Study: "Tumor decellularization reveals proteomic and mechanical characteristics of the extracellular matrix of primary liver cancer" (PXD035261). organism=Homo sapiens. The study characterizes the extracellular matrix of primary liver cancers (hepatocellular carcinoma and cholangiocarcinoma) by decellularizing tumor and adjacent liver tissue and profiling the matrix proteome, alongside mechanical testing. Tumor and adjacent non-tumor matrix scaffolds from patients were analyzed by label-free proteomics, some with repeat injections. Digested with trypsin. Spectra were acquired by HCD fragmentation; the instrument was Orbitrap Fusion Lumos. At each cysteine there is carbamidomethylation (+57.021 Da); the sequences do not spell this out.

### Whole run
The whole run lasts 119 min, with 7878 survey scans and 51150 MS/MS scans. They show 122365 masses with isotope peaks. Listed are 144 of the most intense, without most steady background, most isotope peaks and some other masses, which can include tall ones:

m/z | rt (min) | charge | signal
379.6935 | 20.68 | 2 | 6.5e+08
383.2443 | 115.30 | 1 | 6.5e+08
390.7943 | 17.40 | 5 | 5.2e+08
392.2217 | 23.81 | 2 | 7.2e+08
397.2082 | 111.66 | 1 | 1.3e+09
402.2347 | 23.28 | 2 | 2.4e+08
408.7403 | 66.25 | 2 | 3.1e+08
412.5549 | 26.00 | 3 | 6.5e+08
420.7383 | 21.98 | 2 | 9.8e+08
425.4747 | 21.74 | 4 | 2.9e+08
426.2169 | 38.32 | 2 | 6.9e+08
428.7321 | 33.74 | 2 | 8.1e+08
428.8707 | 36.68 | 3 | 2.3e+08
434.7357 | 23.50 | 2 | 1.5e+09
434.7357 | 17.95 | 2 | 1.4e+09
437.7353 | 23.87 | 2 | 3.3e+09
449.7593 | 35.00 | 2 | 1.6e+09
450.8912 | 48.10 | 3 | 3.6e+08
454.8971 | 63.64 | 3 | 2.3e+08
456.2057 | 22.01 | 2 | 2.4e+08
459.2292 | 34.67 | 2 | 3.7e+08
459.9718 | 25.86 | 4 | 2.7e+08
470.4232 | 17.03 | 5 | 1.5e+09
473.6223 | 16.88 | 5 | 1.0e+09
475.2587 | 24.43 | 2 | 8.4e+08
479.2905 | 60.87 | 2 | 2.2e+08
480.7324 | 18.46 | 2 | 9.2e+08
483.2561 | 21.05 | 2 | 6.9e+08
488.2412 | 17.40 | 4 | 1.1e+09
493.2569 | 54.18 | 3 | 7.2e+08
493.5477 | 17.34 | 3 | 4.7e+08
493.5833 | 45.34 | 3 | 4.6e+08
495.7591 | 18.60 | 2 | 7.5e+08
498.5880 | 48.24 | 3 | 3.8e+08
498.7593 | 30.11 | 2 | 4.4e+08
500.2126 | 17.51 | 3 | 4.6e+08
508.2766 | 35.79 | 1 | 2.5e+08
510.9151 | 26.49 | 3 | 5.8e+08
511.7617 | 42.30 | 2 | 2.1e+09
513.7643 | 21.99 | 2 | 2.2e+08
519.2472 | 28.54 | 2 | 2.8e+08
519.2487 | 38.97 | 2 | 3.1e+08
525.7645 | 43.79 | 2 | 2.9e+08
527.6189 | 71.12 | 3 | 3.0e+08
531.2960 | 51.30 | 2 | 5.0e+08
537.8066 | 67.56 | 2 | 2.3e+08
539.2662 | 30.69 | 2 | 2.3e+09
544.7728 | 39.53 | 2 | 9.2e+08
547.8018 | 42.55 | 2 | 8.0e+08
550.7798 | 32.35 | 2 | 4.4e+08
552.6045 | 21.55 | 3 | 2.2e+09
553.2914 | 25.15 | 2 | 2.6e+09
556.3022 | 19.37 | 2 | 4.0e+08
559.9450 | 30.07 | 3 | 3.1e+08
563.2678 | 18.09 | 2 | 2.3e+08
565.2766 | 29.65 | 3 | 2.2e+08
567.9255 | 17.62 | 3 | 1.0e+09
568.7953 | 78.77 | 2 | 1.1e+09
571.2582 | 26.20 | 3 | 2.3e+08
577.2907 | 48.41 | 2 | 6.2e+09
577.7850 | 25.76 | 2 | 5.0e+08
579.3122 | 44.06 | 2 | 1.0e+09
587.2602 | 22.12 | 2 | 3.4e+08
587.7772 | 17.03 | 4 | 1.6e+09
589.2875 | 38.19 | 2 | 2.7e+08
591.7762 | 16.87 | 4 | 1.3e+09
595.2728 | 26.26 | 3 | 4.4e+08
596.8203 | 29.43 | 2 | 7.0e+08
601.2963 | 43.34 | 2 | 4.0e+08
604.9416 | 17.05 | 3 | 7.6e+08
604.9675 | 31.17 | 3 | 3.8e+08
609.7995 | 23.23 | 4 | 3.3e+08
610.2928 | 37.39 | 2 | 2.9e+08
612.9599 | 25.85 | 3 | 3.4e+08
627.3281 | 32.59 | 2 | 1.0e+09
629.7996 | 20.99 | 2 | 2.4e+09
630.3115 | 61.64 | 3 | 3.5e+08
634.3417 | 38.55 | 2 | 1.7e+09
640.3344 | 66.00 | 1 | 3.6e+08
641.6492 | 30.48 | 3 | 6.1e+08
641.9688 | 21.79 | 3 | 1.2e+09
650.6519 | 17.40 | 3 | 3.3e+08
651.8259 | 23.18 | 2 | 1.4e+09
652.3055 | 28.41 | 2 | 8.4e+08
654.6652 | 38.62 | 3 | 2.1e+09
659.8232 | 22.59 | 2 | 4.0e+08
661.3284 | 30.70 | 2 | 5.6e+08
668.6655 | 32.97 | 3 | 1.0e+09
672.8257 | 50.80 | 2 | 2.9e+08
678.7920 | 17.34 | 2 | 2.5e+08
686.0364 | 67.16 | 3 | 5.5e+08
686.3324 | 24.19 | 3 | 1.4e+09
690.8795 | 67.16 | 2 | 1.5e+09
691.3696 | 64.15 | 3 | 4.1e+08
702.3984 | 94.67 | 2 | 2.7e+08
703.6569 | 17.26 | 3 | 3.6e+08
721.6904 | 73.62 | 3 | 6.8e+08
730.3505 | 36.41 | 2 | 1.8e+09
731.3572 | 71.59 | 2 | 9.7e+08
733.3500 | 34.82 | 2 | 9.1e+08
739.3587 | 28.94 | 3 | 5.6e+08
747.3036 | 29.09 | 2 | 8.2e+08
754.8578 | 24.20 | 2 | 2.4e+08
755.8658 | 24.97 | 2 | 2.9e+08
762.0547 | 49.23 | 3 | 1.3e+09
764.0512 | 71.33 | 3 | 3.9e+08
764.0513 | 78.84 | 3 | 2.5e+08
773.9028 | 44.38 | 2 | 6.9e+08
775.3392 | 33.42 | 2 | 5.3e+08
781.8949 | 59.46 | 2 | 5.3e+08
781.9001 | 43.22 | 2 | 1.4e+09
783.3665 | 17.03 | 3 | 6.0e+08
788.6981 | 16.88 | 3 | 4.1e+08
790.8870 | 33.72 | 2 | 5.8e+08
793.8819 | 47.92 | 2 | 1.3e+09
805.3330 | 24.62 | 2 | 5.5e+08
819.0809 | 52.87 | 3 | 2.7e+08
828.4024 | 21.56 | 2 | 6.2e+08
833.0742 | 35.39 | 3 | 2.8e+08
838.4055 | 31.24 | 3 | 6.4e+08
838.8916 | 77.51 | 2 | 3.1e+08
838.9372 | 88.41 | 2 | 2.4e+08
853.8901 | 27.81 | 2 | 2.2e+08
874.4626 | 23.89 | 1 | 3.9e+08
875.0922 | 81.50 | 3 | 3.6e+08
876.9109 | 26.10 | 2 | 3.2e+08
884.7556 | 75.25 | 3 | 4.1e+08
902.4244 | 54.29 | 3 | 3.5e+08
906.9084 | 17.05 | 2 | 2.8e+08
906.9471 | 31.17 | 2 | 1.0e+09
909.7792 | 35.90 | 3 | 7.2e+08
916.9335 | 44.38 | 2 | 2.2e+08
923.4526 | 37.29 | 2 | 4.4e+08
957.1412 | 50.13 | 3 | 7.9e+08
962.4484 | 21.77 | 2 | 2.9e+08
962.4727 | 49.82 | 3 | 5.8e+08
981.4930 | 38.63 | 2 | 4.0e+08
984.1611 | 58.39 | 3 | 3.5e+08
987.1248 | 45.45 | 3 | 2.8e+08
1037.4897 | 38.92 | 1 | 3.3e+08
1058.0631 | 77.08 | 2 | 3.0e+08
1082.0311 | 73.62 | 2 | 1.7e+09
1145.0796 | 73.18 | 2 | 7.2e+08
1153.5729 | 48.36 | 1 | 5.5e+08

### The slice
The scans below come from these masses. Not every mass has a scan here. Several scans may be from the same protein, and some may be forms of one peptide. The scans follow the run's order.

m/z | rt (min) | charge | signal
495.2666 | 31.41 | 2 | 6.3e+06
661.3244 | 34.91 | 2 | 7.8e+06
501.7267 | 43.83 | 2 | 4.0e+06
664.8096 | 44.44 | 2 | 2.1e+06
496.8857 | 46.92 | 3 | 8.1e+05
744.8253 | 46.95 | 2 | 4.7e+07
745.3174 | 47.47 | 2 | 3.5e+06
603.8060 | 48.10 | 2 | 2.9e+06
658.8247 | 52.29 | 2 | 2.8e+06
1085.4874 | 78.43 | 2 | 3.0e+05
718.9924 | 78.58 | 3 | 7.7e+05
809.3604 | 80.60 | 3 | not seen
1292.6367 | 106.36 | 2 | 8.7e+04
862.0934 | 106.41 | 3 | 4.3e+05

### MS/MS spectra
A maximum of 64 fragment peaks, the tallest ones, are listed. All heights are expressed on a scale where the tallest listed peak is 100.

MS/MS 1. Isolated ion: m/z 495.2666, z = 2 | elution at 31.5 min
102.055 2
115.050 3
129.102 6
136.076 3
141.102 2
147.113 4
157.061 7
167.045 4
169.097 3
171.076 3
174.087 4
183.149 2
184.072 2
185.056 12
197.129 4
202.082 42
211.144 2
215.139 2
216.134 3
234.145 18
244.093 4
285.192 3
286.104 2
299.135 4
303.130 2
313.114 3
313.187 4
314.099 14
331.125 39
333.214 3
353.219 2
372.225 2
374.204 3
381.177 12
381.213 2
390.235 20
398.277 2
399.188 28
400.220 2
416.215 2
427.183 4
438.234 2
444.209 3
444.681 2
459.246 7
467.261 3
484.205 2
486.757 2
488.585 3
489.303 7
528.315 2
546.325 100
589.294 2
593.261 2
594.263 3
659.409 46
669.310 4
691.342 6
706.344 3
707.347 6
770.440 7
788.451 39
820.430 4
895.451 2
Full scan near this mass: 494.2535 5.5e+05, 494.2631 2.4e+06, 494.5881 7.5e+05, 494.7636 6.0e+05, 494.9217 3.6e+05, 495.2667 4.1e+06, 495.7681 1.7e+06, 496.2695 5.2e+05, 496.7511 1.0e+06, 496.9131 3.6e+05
Match: SNEIGVGVSK
Certainty: 0.99
Matched peaks: {"immonium E": 102.055, "y1-18": 129.102, "y1": 147.113, "a2": 174.087, "b2-18": 184.072, "b2-17": 185.056, "b2": 202.082, "y2-18": 216.134, "y2": 234.145, "int(NE)": 244.093, "a3": 303.130, "b3-18": 313.114, "int(GVGV)": 313.187, "b3-17": 314.099, "b3": 331.125, "y3": 333.214, "y4-18": 372.225, "y4": 390.235, "a4": 416.215, "b4-17": 427.183, "b4": 444.209, "b5-17": 484.205, "precursor-17^2+": 486.757, "y5": 489.303, "y6-18": 528.315, "y6": 546.325, "y7": 659.409, "y8-18": 770.440, "y8": 788.451}

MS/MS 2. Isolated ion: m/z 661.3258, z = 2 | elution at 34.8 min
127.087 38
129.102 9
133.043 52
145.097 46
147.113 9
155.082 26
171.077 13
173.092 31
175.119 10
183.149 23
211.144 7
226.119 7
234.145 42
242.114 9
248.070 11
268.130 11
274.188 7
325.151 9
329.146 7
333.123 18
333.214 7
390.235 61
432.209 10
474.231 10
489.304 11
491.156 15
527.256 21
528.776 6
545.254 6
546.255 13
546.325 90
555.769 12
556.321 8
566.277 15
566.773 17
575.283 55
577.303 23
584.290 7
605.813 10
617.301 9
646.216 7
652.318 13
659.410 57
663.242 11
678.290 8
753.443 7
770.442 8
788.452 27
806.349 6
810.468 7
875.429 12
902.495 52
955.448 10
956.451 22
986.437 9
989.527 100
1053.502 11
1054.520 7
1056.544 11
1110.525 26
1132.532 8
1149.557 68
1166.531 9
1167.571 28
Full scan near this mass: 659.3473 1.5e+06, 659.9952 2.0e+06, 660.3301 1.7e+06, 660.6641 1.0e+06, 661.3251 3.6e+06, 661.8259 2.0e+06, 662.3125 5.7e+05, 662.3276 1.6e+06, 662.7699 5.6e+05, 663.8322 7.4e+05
Compared with scan 1, this peptide measures about 332.12 Da heavier. The peaks in common include that scan's y1, y2, y3, y4, y5, y6, y7 and y8. Moved by the same mass: that scan's b3 to 663.242 (b6 here).
Match: TACSNEIGVGVSK
Certainty: 0.99
Matched peaks: {"y1-18": 129.102, "immonium C(cam)": 133.043, "a2": 145.097, "y1": 147.113, "b2-18": 155.082, "b2": 173.092, "y2": 234.145, "int(CS)": 248.070, "b3": 333.123, "y3": 333.214, "y4": 390.235, "y5": 489.304, "int(CSNE)": 491.156, "y6": 546.325, "y11-18^2+": 566.277, "y11-17^2+": 566.773, "y11^2+": 575.283, "b6-17": 646.216, "precursor-18^2+": 652.318, "y7": 659.410, "b6": 663.242, "y8-18": 770.442, "y8": 788.452, "y9": 902.495, "y10": 989.527, "y11-17": 1132.532, "y11": 1149.557}

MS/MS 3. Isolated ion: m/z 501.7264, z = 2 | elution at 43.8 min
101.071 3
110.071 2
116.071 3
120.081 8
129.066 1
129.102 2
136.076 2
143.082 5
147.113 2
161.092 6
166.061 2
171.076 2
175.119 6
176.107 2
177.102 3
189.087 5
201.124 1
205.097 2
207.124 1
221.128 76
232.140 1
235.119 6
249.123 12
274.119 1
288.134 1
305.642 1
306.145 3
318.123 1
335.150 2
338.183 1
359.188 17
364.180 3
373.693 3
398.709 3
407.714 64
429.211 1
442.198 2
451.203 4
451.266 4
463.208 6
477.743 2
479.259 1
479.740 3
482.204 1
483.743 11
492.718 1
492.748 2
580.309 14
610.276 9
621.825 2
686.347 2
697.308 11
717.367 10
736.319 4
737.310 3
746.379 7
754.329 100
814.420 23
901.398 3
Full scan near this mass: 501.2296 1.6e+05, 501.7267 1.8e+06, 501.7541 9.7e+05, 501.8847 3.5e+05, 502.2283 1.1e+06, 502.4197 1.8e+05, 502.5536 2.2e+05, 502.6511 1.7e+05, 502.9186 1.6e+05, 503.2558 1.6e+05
Match: TFGSFQCR
Certainty: 0.99
Matched peaks: {"immonium Q": 101.071, "immonium F": 120.081, "y1": 175.119, "int(FG-28)": 177.102, "int(FG)": 205.097, "a2": 221.128, "b2": 249.123, "b3-18": 288.134, "y4^2+": 305.642, "b3": 306.145, "y2-17": 318.123, "y2": 335.150, "y7-18^2+": 442.198, "y7^2+": 451.203, "y3": 463.208, "precursor-18^2+": 492.718, "y4": 610.276, "y5": 697.308, "y6-18": 736.319, "y6-17": 737.310, "y6": 754.329, "y7": 901.398}

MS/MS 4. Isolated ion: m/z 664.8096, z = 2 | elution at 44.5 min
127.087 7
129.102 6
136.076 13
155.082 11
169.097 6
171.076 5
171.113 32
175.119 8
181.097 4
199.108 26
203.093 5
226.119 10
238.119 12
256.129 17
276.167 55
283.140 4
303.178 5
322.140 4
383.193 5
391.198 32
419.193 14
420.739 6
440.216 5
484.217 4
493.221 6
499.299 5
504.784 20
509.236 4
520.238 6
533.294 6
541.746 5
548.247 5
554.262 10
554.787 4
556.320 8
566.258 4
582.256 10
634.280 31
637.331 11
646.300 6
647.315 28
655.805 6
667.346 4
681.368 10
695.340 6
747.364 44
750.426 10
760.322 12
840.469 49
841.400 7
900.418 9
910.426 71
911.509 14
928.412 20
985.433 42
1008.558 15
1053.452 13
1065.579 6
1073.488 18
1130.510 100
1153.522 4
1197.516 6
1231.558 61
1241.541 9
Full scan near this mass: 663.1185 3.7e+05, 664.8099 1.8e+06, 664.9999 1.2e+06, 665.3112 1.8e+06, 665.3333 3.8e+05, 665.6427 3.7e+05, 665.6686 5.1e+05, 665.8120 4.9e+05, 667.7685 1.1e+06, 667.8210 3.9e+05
Match: PTGYYLNEDTR
Certainty: 0.99
Matched peaks: {"immonium Y": 136.076, "a2": 171.113, "y1": 175.119, "b2-18": 181.097, "b2": 199.108, "b3-18": 238.119, "b3": 256.129, "y2": 276.167, "int(TGY)": 322.140, "y3": 391.198, "b4": 419.193, "int(YYL)": 440.216, "y4": 520.238, "a5": 554.262, "b5": 582.256, "y5": 634.280, "precursor-18^2+": 655.805, "a6": 667.346, "b6": 695.340, "y6": 747.364, "y7": 910.426, "b9": 1053.452, "y8": 1073.488, "y9": 1130.510, "y10": 1231.558}

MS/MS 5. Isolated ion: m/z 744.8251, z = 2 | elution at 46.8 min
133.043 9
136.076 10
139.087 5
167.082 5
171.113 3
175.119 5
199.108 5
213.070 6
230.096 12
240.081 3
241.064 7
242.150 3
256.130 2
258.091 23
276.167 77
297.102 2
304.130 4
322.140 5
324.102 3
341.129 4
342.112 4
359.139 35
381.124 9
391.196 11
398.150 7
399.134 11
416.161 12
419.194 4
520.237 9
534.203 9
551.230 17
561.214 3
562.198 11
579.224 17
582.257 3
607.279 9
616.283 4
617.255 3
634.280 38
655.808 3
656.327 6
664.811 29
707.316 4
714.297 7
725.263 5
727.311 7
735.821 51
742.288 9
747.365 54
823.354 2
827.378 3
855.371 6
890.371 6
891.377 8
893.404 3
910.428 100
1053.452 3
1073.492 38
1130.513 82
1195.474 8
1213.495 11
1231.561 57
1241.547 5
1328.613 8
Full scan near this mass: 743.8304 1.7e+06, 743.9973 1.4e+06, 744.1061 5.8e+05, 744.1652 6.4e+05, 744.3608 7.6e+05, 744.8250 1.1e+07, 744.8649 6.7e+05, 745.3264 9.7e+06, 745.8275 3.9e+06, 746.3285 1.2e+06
Compared with scan 4, the neutral mass is about 160.03 Da heavier. Recurring here: that scan's y3, y4, y5, y6, y7, y8, y9 and y10. Moved by the same mass: scan 4's b2 to 359.139 (b3 here), b3 to 416.161 (b4 here), b4 to 579.224 (b5 here), b5 to 742.288 (b6 here), b6 to 855.371 (b7 here).
Match: CPTGYYLNEDTR
Certainty: 0.99
Matched peaks: {"a1": 133.043, "immonium Y": 136.076, "int(PT-28)": 171.113, "y1": 175.119, "int(PT)": 199.108, "a2": 230.096, "b2-18": 240.081, "int(PTG)": 256.130, "b2": 258.091, "y2": 276.167, "int(TGY-18)": 304.130, "int(TGY)": 322.140, "b3-18": 341.129, "b3": 359.139, "y3": 391.196, "b4-18": 398.150, "b4": 416.161, "int(PTGY)": 419.194, "y4": 520.237, "a5": 551.230, "b5-18": 561.214, "b5": 579.224, "int(PTGYY)": 582.257, "y10-18^2+": 607.279, "y10^2+": 616.283, "y5-17": 617.255, "y5": 634.280, "y11-18^2+": 655.808, "y11^2+": 664.811, "a6": 714.297, "precursor-18^2+": 735.821, "b6": 742.288, "y6": 747.365, "a7": 827.378, "b7": 855.371, "y7-17": 893.404, "y7": 910.428, "y8": 1073.492, "y9": 1130.513, "b10-18": 1195.474, "b10": 1213.495, "y10": 1231.561, "y11": 1328.613}

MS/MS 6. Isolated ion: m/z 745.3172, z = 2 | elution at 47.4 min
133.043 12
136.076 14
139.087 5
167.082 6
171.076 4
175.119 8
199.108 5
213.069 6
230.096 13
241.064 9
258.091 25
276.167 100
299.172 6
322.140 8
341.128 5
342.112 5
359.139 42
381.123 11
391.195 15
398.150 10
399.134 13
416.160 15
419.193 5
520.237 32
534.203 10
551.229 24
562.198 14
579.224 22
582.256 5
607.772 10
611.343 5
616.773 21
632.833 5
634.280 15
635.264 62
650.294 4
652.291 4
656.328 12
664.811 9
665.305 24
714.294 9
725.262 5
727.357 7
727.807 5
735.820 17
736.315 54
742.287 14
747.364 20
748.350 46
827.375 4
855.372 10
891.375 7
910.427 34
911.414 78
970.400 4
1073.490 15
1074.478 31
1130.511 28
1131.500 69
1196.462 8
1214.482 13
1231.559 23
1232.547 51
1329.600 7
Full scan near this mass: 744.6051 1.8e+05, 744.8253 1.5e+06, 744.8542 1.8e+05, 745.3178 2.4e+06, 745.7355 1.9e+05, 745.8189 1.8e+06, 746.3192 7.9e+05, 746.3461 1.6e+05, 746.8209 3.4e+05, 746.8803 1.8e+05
Against scan 5, this peptide measures about 0.98 Da heavier. Shared peaks include scan 5's b4, b5, b6, b7, y1, y2, y3 and y4. Shifted by that mass: scan 5's y5 to 635.264, y6 to 748.350, y7 to 911.414, y8 to 1074.478, y9 to 1131.500.
Match: CPTGYYLN[Deamidated]EDTR
Certainty: 0.99
Matched peaks: {"a1": 133.043, "immonium Y": 136.076, "y1": 175.119, "int(PT)": 199.108, "a2": 230.096, "b2": 258.091, "y2": 276.167, "int(TGY)": 322.140, "b3-18": 341.128, "b3": 359.139, "y3": 391.195, "b4-18": 398.150, "b4": 416.160, "int(PTGY)": 419.193, "y4": 520.237, "a5": 551.229, "b5": 579.224, "int(PTGYY)": 582.256, "y10-18^2+": 607.772, "y10^2+": 616.773, "y5": 635.264, "y11^2+": 665.305, "a6": 714.294, "precursor-18^2+": 736.315, "b6": 742.287, "y6": 748.350, "a7": 827.375, "b7": 855.372, "y7": 911.414, "b8": 970.400, "y8": 1074.478, "y9": 1131.500, "b10-18": 1196.462, "y10": 1232.547, "y11": 1329.600}

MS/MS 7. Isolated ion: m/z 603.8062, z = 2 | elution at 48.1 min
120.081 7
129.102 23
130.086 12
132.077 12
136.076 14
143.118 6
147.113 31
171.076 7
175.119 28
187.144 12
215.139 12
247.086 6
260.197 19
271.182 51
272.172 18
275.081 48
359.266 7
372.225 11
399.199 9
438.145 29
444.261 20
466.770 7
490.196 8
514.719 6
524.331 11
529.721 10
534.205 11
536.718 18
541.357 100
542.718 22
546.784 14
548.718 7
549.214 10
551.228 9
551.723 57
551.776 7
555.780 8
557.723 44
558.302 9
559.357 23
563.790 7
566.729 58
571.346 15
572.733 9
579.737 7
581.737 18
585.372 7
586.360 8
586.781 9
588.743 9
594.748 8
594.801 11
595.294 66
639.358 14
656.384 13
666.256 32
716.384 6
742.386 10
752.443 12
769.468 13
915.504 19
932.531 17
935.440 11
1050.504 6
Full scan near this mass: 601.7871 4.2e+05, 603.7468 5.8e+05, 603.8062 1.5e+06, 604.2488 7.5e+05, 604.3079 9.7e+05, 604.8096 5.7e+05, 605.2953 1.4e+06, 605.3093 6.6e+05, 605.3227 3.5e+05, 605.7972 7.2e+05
Match: NCYLDIRPR
Certainty: 0.99
Matched peaks: {"immonium Y": 136.076, "y1": 175.119, "a2": 247.086, "y4^2+": 271.182, "y2": 272.172, "b2": 275.081, "b3": 438.145, "y7^2+": 466.770, "y4-17": 524.331, "b4-17": 534.205, "y4": 541.357, "y8^2+": 546.784, "b4": 551.228, "precursor-18^2+": 594.801, "precursor-17^2+": 595.294, "y5-17": 639.358, "y5": 656.384, "b5": 666.256, "y6-17": 752.443, "y6": 769.468, "y7-17": 915.504, "y7": 932.531, "b7": 935.440}

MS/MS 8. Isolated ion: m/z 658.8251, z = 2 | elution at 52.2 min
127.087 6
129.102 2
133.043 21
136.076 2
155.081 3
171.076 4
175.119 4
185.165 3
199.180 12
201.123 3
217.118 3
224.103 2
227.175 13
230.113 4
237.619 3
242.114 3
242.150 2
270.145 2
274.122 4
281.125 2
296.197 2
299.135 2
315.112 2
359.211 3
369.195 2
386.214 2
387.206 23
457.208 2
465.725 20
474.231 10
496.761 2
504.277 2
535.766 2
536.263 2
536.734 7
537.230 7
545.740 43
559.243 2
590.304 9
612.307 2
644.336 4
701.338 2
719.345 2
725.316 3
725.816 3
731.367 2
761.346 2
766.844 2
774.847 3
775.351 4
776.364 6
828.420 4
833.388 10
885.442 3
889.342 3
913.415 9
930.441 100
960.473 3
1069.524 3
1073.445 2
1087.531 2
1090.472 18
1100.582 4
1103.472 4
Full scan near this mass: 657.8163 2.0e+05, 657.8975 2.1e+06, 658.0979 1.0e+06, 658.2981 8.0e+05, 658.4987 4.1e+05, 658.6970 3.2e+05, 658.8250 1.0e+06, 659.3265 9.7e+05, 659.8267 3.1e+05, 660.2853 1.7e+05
Match: ILCPGGEGFRPN
Certainty: 0.99
Matched peaks: {"int(PG-28)": 127.087, "immonium C(cam)": 133.043, "int(PG)": 155.081, "a2": 199.180, "b2": 227.175, "y2": 230.113, "int(LC)": 274.122, "int(CPG)": 315.112, "a3": 359.211, "b3-18": 369.195, "y3": 386.214, "b3": 387.206, "y9-17^2+": 457.208, "y9^2+": 465.725, "y10-18^2+": 536.734, "y10-17^2+": 537.230, "y10^2+": 545.740, "y5": 590.304, "y6-18": 701.338, "y6": 719.345, "y7": 776.364, "y8": 833.388, "b9-18": 913.415, "y9": 930.441, "b10-18": 1069.524, "y10-17": 1073.445, "b10": 1087.531, "y10": 1090.472}

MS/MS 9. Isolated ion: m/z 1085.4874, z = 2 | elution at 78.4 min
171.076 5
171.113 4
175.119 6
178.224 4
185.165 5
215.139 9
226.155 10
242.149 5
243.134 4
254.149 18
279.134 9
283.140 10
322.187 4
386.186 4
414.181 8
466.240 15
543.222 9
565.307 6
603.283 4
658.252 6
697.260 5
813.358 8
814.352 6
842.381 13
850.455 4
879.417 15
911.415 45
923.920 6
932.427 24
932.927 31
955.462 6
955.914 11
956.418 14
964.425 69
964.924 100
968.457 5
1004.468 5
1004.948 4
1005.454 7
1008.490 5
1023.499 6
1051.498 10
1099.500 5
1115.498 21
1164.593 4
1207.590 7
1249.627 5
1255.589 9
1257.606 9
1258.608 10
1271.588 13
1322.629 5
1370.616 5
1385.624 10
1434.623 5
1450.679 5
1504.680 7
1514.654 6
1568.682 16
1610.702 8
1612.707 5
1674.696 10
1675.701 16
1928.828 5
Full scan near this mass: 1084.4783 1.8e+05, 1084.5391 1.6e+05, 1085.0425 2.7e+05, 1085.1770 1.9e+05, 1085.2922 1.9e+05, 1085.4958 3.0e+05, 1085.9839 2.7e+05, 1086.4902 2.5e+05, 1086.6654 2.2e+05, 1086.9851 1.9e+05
Match: EIPGVCENGVCINM[Dioxidation]VGSFR
Certainty: 0.90
Matched peaks: {"y1": 175.119, "a2": 215.139, "b2": 243.134, "int(PGV)": 254.149, "y2": 322.187, "int(PGVC)": 414.181, "y4": 466.240, "int(PGVCE)": 543.222, "y5": 565.307, "y7": 842.381, "y8": 955.462, "y17-17^2+": 955.914, "b9": 956.418, "y17^2+": 964.425, "y17^2+ isotope": 964.924, "y9": 1115.498, "y11": 1271.588, "y12": 1385.624, "y13": 1514.654, "y14": 1674.696, "y14 isotope": 1675.701}

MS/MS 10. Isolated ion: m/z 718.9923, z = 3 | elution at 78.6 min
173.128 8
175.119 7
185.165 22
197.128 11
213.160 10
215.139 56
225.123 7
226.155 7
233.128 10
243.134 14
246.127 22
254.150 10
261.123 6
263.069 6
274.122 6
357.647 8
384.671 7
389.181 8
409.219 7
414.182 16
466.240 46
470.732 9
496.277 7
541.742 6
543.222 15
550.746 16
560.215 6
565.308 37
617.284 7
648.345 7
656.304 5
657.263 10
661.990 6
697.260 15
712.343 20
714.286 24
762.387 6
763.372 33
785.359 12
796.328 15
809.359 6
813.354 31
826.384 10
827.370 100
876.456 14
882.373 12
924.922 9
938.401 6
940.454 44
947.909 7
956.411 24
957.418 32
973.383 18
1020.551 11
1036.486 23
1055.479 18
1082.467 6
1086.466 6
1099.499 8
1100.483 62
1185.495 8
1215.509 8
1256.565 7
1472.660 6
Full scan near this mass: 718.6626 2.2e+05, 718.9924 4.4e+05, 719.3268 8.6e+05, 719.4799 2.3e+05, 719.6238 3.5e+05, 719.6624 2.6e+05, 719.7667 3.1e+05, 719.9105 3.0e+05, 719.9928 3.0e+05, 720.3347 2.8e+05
Relative to scan 9, the neutral mass is about 15.01 Da lighter. Shared peaks include that scan's b2, b9, y1, y4 and y5. Shifted by that mass: scan 9's y7 to 827.370, y8 to 940.454, y9 to 1100.483, y11 to 1256.565.
Match: EIPGVCENGVCIN[Deamidated]M[Oxidation]VGSFR
Certainty: 0.99
Matched peaks: {"y1": 175.119, "a2": 215.139, "b2-18": 225.123, "b2": 243.134, "int(CI-28)": 246.127, "int(PGV)": 254.150, "int(N[Deamidated]M[Oxidation])": 263.069, "int(CI)": 274.122, "y3": 409.219, "int(PGVC)": 414.182, "y4": 466.240, "y8^2+": 470.732, "b5": 496.277, "y9-18^2+": 541.742, "int(PGVCE)": 543.222, "y9^2+": 550.746, "y5": 565.308, "y6-64": 648.345, "b6": 656.304, "int(PGVCEN)": 657.263, "y6": 712.343, "y7-64": 763.372, "y7-18": 809.359, "y7": 827.370, "y8-64": 876.456, "b8-17": 882.373, "b9-18": 938.401, "y8": 940.454, "y17-18^2+": 947.909, "b9": 956.411, "y9-64": 1036.486, "b10": 1055.479, "y9-18": 1082.467, "y9": 1100.483, "b11": 1215.509, "y11": 1256.565}

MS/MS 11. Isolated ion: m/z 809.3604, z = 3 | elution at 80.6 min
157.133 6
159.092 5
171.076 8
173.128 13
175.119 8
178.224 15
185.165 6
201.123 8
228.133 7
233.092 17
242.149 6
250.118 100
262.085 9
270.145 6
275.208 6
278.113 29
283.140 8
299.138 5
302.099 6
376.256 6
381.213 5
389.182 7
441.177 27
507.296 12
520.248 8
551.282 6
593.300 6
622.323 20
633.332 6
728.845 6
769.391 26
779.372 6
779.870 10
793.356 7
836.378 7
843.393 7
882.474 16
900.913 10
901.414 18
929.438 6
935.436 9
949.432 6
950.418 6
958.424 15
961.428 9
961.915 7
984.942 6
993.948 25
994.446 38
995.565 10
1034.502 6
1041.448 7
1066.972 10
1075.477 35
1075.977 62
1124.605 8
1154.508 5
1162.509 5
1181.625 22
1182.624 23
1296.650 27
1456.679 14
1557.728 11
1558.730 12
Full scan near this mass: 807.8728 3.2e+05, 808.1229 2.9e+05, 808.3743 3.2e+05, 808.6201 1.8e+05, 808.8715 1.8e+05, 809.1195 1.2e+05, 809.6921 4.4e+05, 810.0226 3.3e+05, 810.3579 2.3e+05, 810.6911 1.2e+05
Match: NYYADNQTCDGELLFN[Deamidated]MTKK
Certainty: 0.99
Matched peaks: {"a2": 250.118, "int(TC)": 262.085, "y2": 275.208, "b2": 278.113, "int(DGE)": 302.099, "y3": 376.256, "b3": 441.177, "y4": 507.296, "y5": 622.323, "y12^2+": 728.845, "y6": 769.391, "y13^2+": 779.372, "y14^2+": 843.393, "y7": 882.474, "y17-17^2+": 984.942, "y8": 995.565, "y9": 1124.605, "y10": 1181.625, "y10 isotope": 1182.624, "y11": 1296.650, "y12": 1456.679, "y13": 1557.728, "y13 isotope": 1558.730}

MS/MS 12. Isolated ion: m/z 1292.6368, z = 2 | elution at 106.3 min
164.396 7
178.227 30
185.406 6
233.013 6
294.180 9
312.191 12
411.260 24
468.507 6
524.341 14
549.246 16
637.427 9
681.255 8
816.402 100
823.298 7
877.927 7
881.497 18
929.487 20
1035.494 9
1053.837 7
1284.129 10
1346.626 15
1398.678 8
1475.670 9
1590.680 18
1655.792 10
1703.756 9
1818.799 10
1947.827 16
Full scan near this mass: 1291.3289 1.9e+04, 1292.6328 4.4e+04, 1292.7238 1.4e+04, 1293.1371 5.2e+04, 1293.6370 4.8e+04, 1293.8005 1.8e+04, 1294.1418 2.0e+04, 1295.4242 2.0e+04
Match: PITVILEDIDECQELPGLCQGGK
Certainty: 0.99
Matched peaks: {"b3-18": 294.180, "b3": 312.191, "b4": 411.260, "b5": 524.341, "y5": 549.246, "b6": 637.427, "y8": 816.402, "b8": 881.497, "y9": 929.487, "precursor-17^2+": 1284.129, "y12": 1346.626, "b12": 1398.678, "y13": 1475.670, "y14": 1590.680, "b14": 1655.792, "y15": 1703.756, "y16": 1818.799, "y17": 1947.827}

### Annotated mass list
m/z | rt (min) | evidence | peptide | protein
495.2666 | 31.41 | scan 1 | SNEIGVGVSK | FBN1
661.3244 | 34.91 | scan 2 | TACSNEIGVGVSK | FBN1
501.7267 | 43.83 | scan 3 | TFGSFQCR | FBN1
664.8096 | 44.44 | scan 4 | PTGYYLNEDTR | FBN1
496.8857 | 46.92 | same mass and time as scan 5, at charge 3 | CPTGYYLNEDTR | FBN1
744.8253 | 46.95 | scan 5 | CPTGYYLNEDTR | FBN1
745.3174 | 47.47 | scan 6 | CPTGYYLN[Deamidated]EDTR | FBN1
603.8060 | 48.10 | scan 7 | NCYLDIRPR | FBN1
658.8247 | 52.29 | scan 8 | ILCPGGEGFRPN | FBN1
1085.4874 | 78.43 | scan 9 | EIPGVCENGVCINM[Dioxidation]VGSFR | FBN1
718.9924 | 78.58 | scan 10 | EIPGVCENGVCIN[Deamidated]M[Oxidation]VGSFR | FBN1
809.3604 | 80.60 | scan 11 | NYYADNQTCDGELLFN[Deamidated]MTKK | FBN1
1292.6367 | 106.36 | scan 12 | PITVILEDIDECQELPGLCQGGK | FBN1
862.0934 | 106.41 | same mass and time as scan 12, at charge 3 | PITVILEDIDECQELPGLCQGGK | FBN1

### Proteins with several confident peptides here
- Scans 1, 2, 3, 4, 5, 6, 7, 8, 9, 10, 11 and 12: 10 peptides of Fibrillin-1 (FBN1, P35555). These scans cover residues 1533-1541, 1547-1559, 1587-1621, 1625-1644, 1698-1717 and 1772-1790 of its 2871 residues.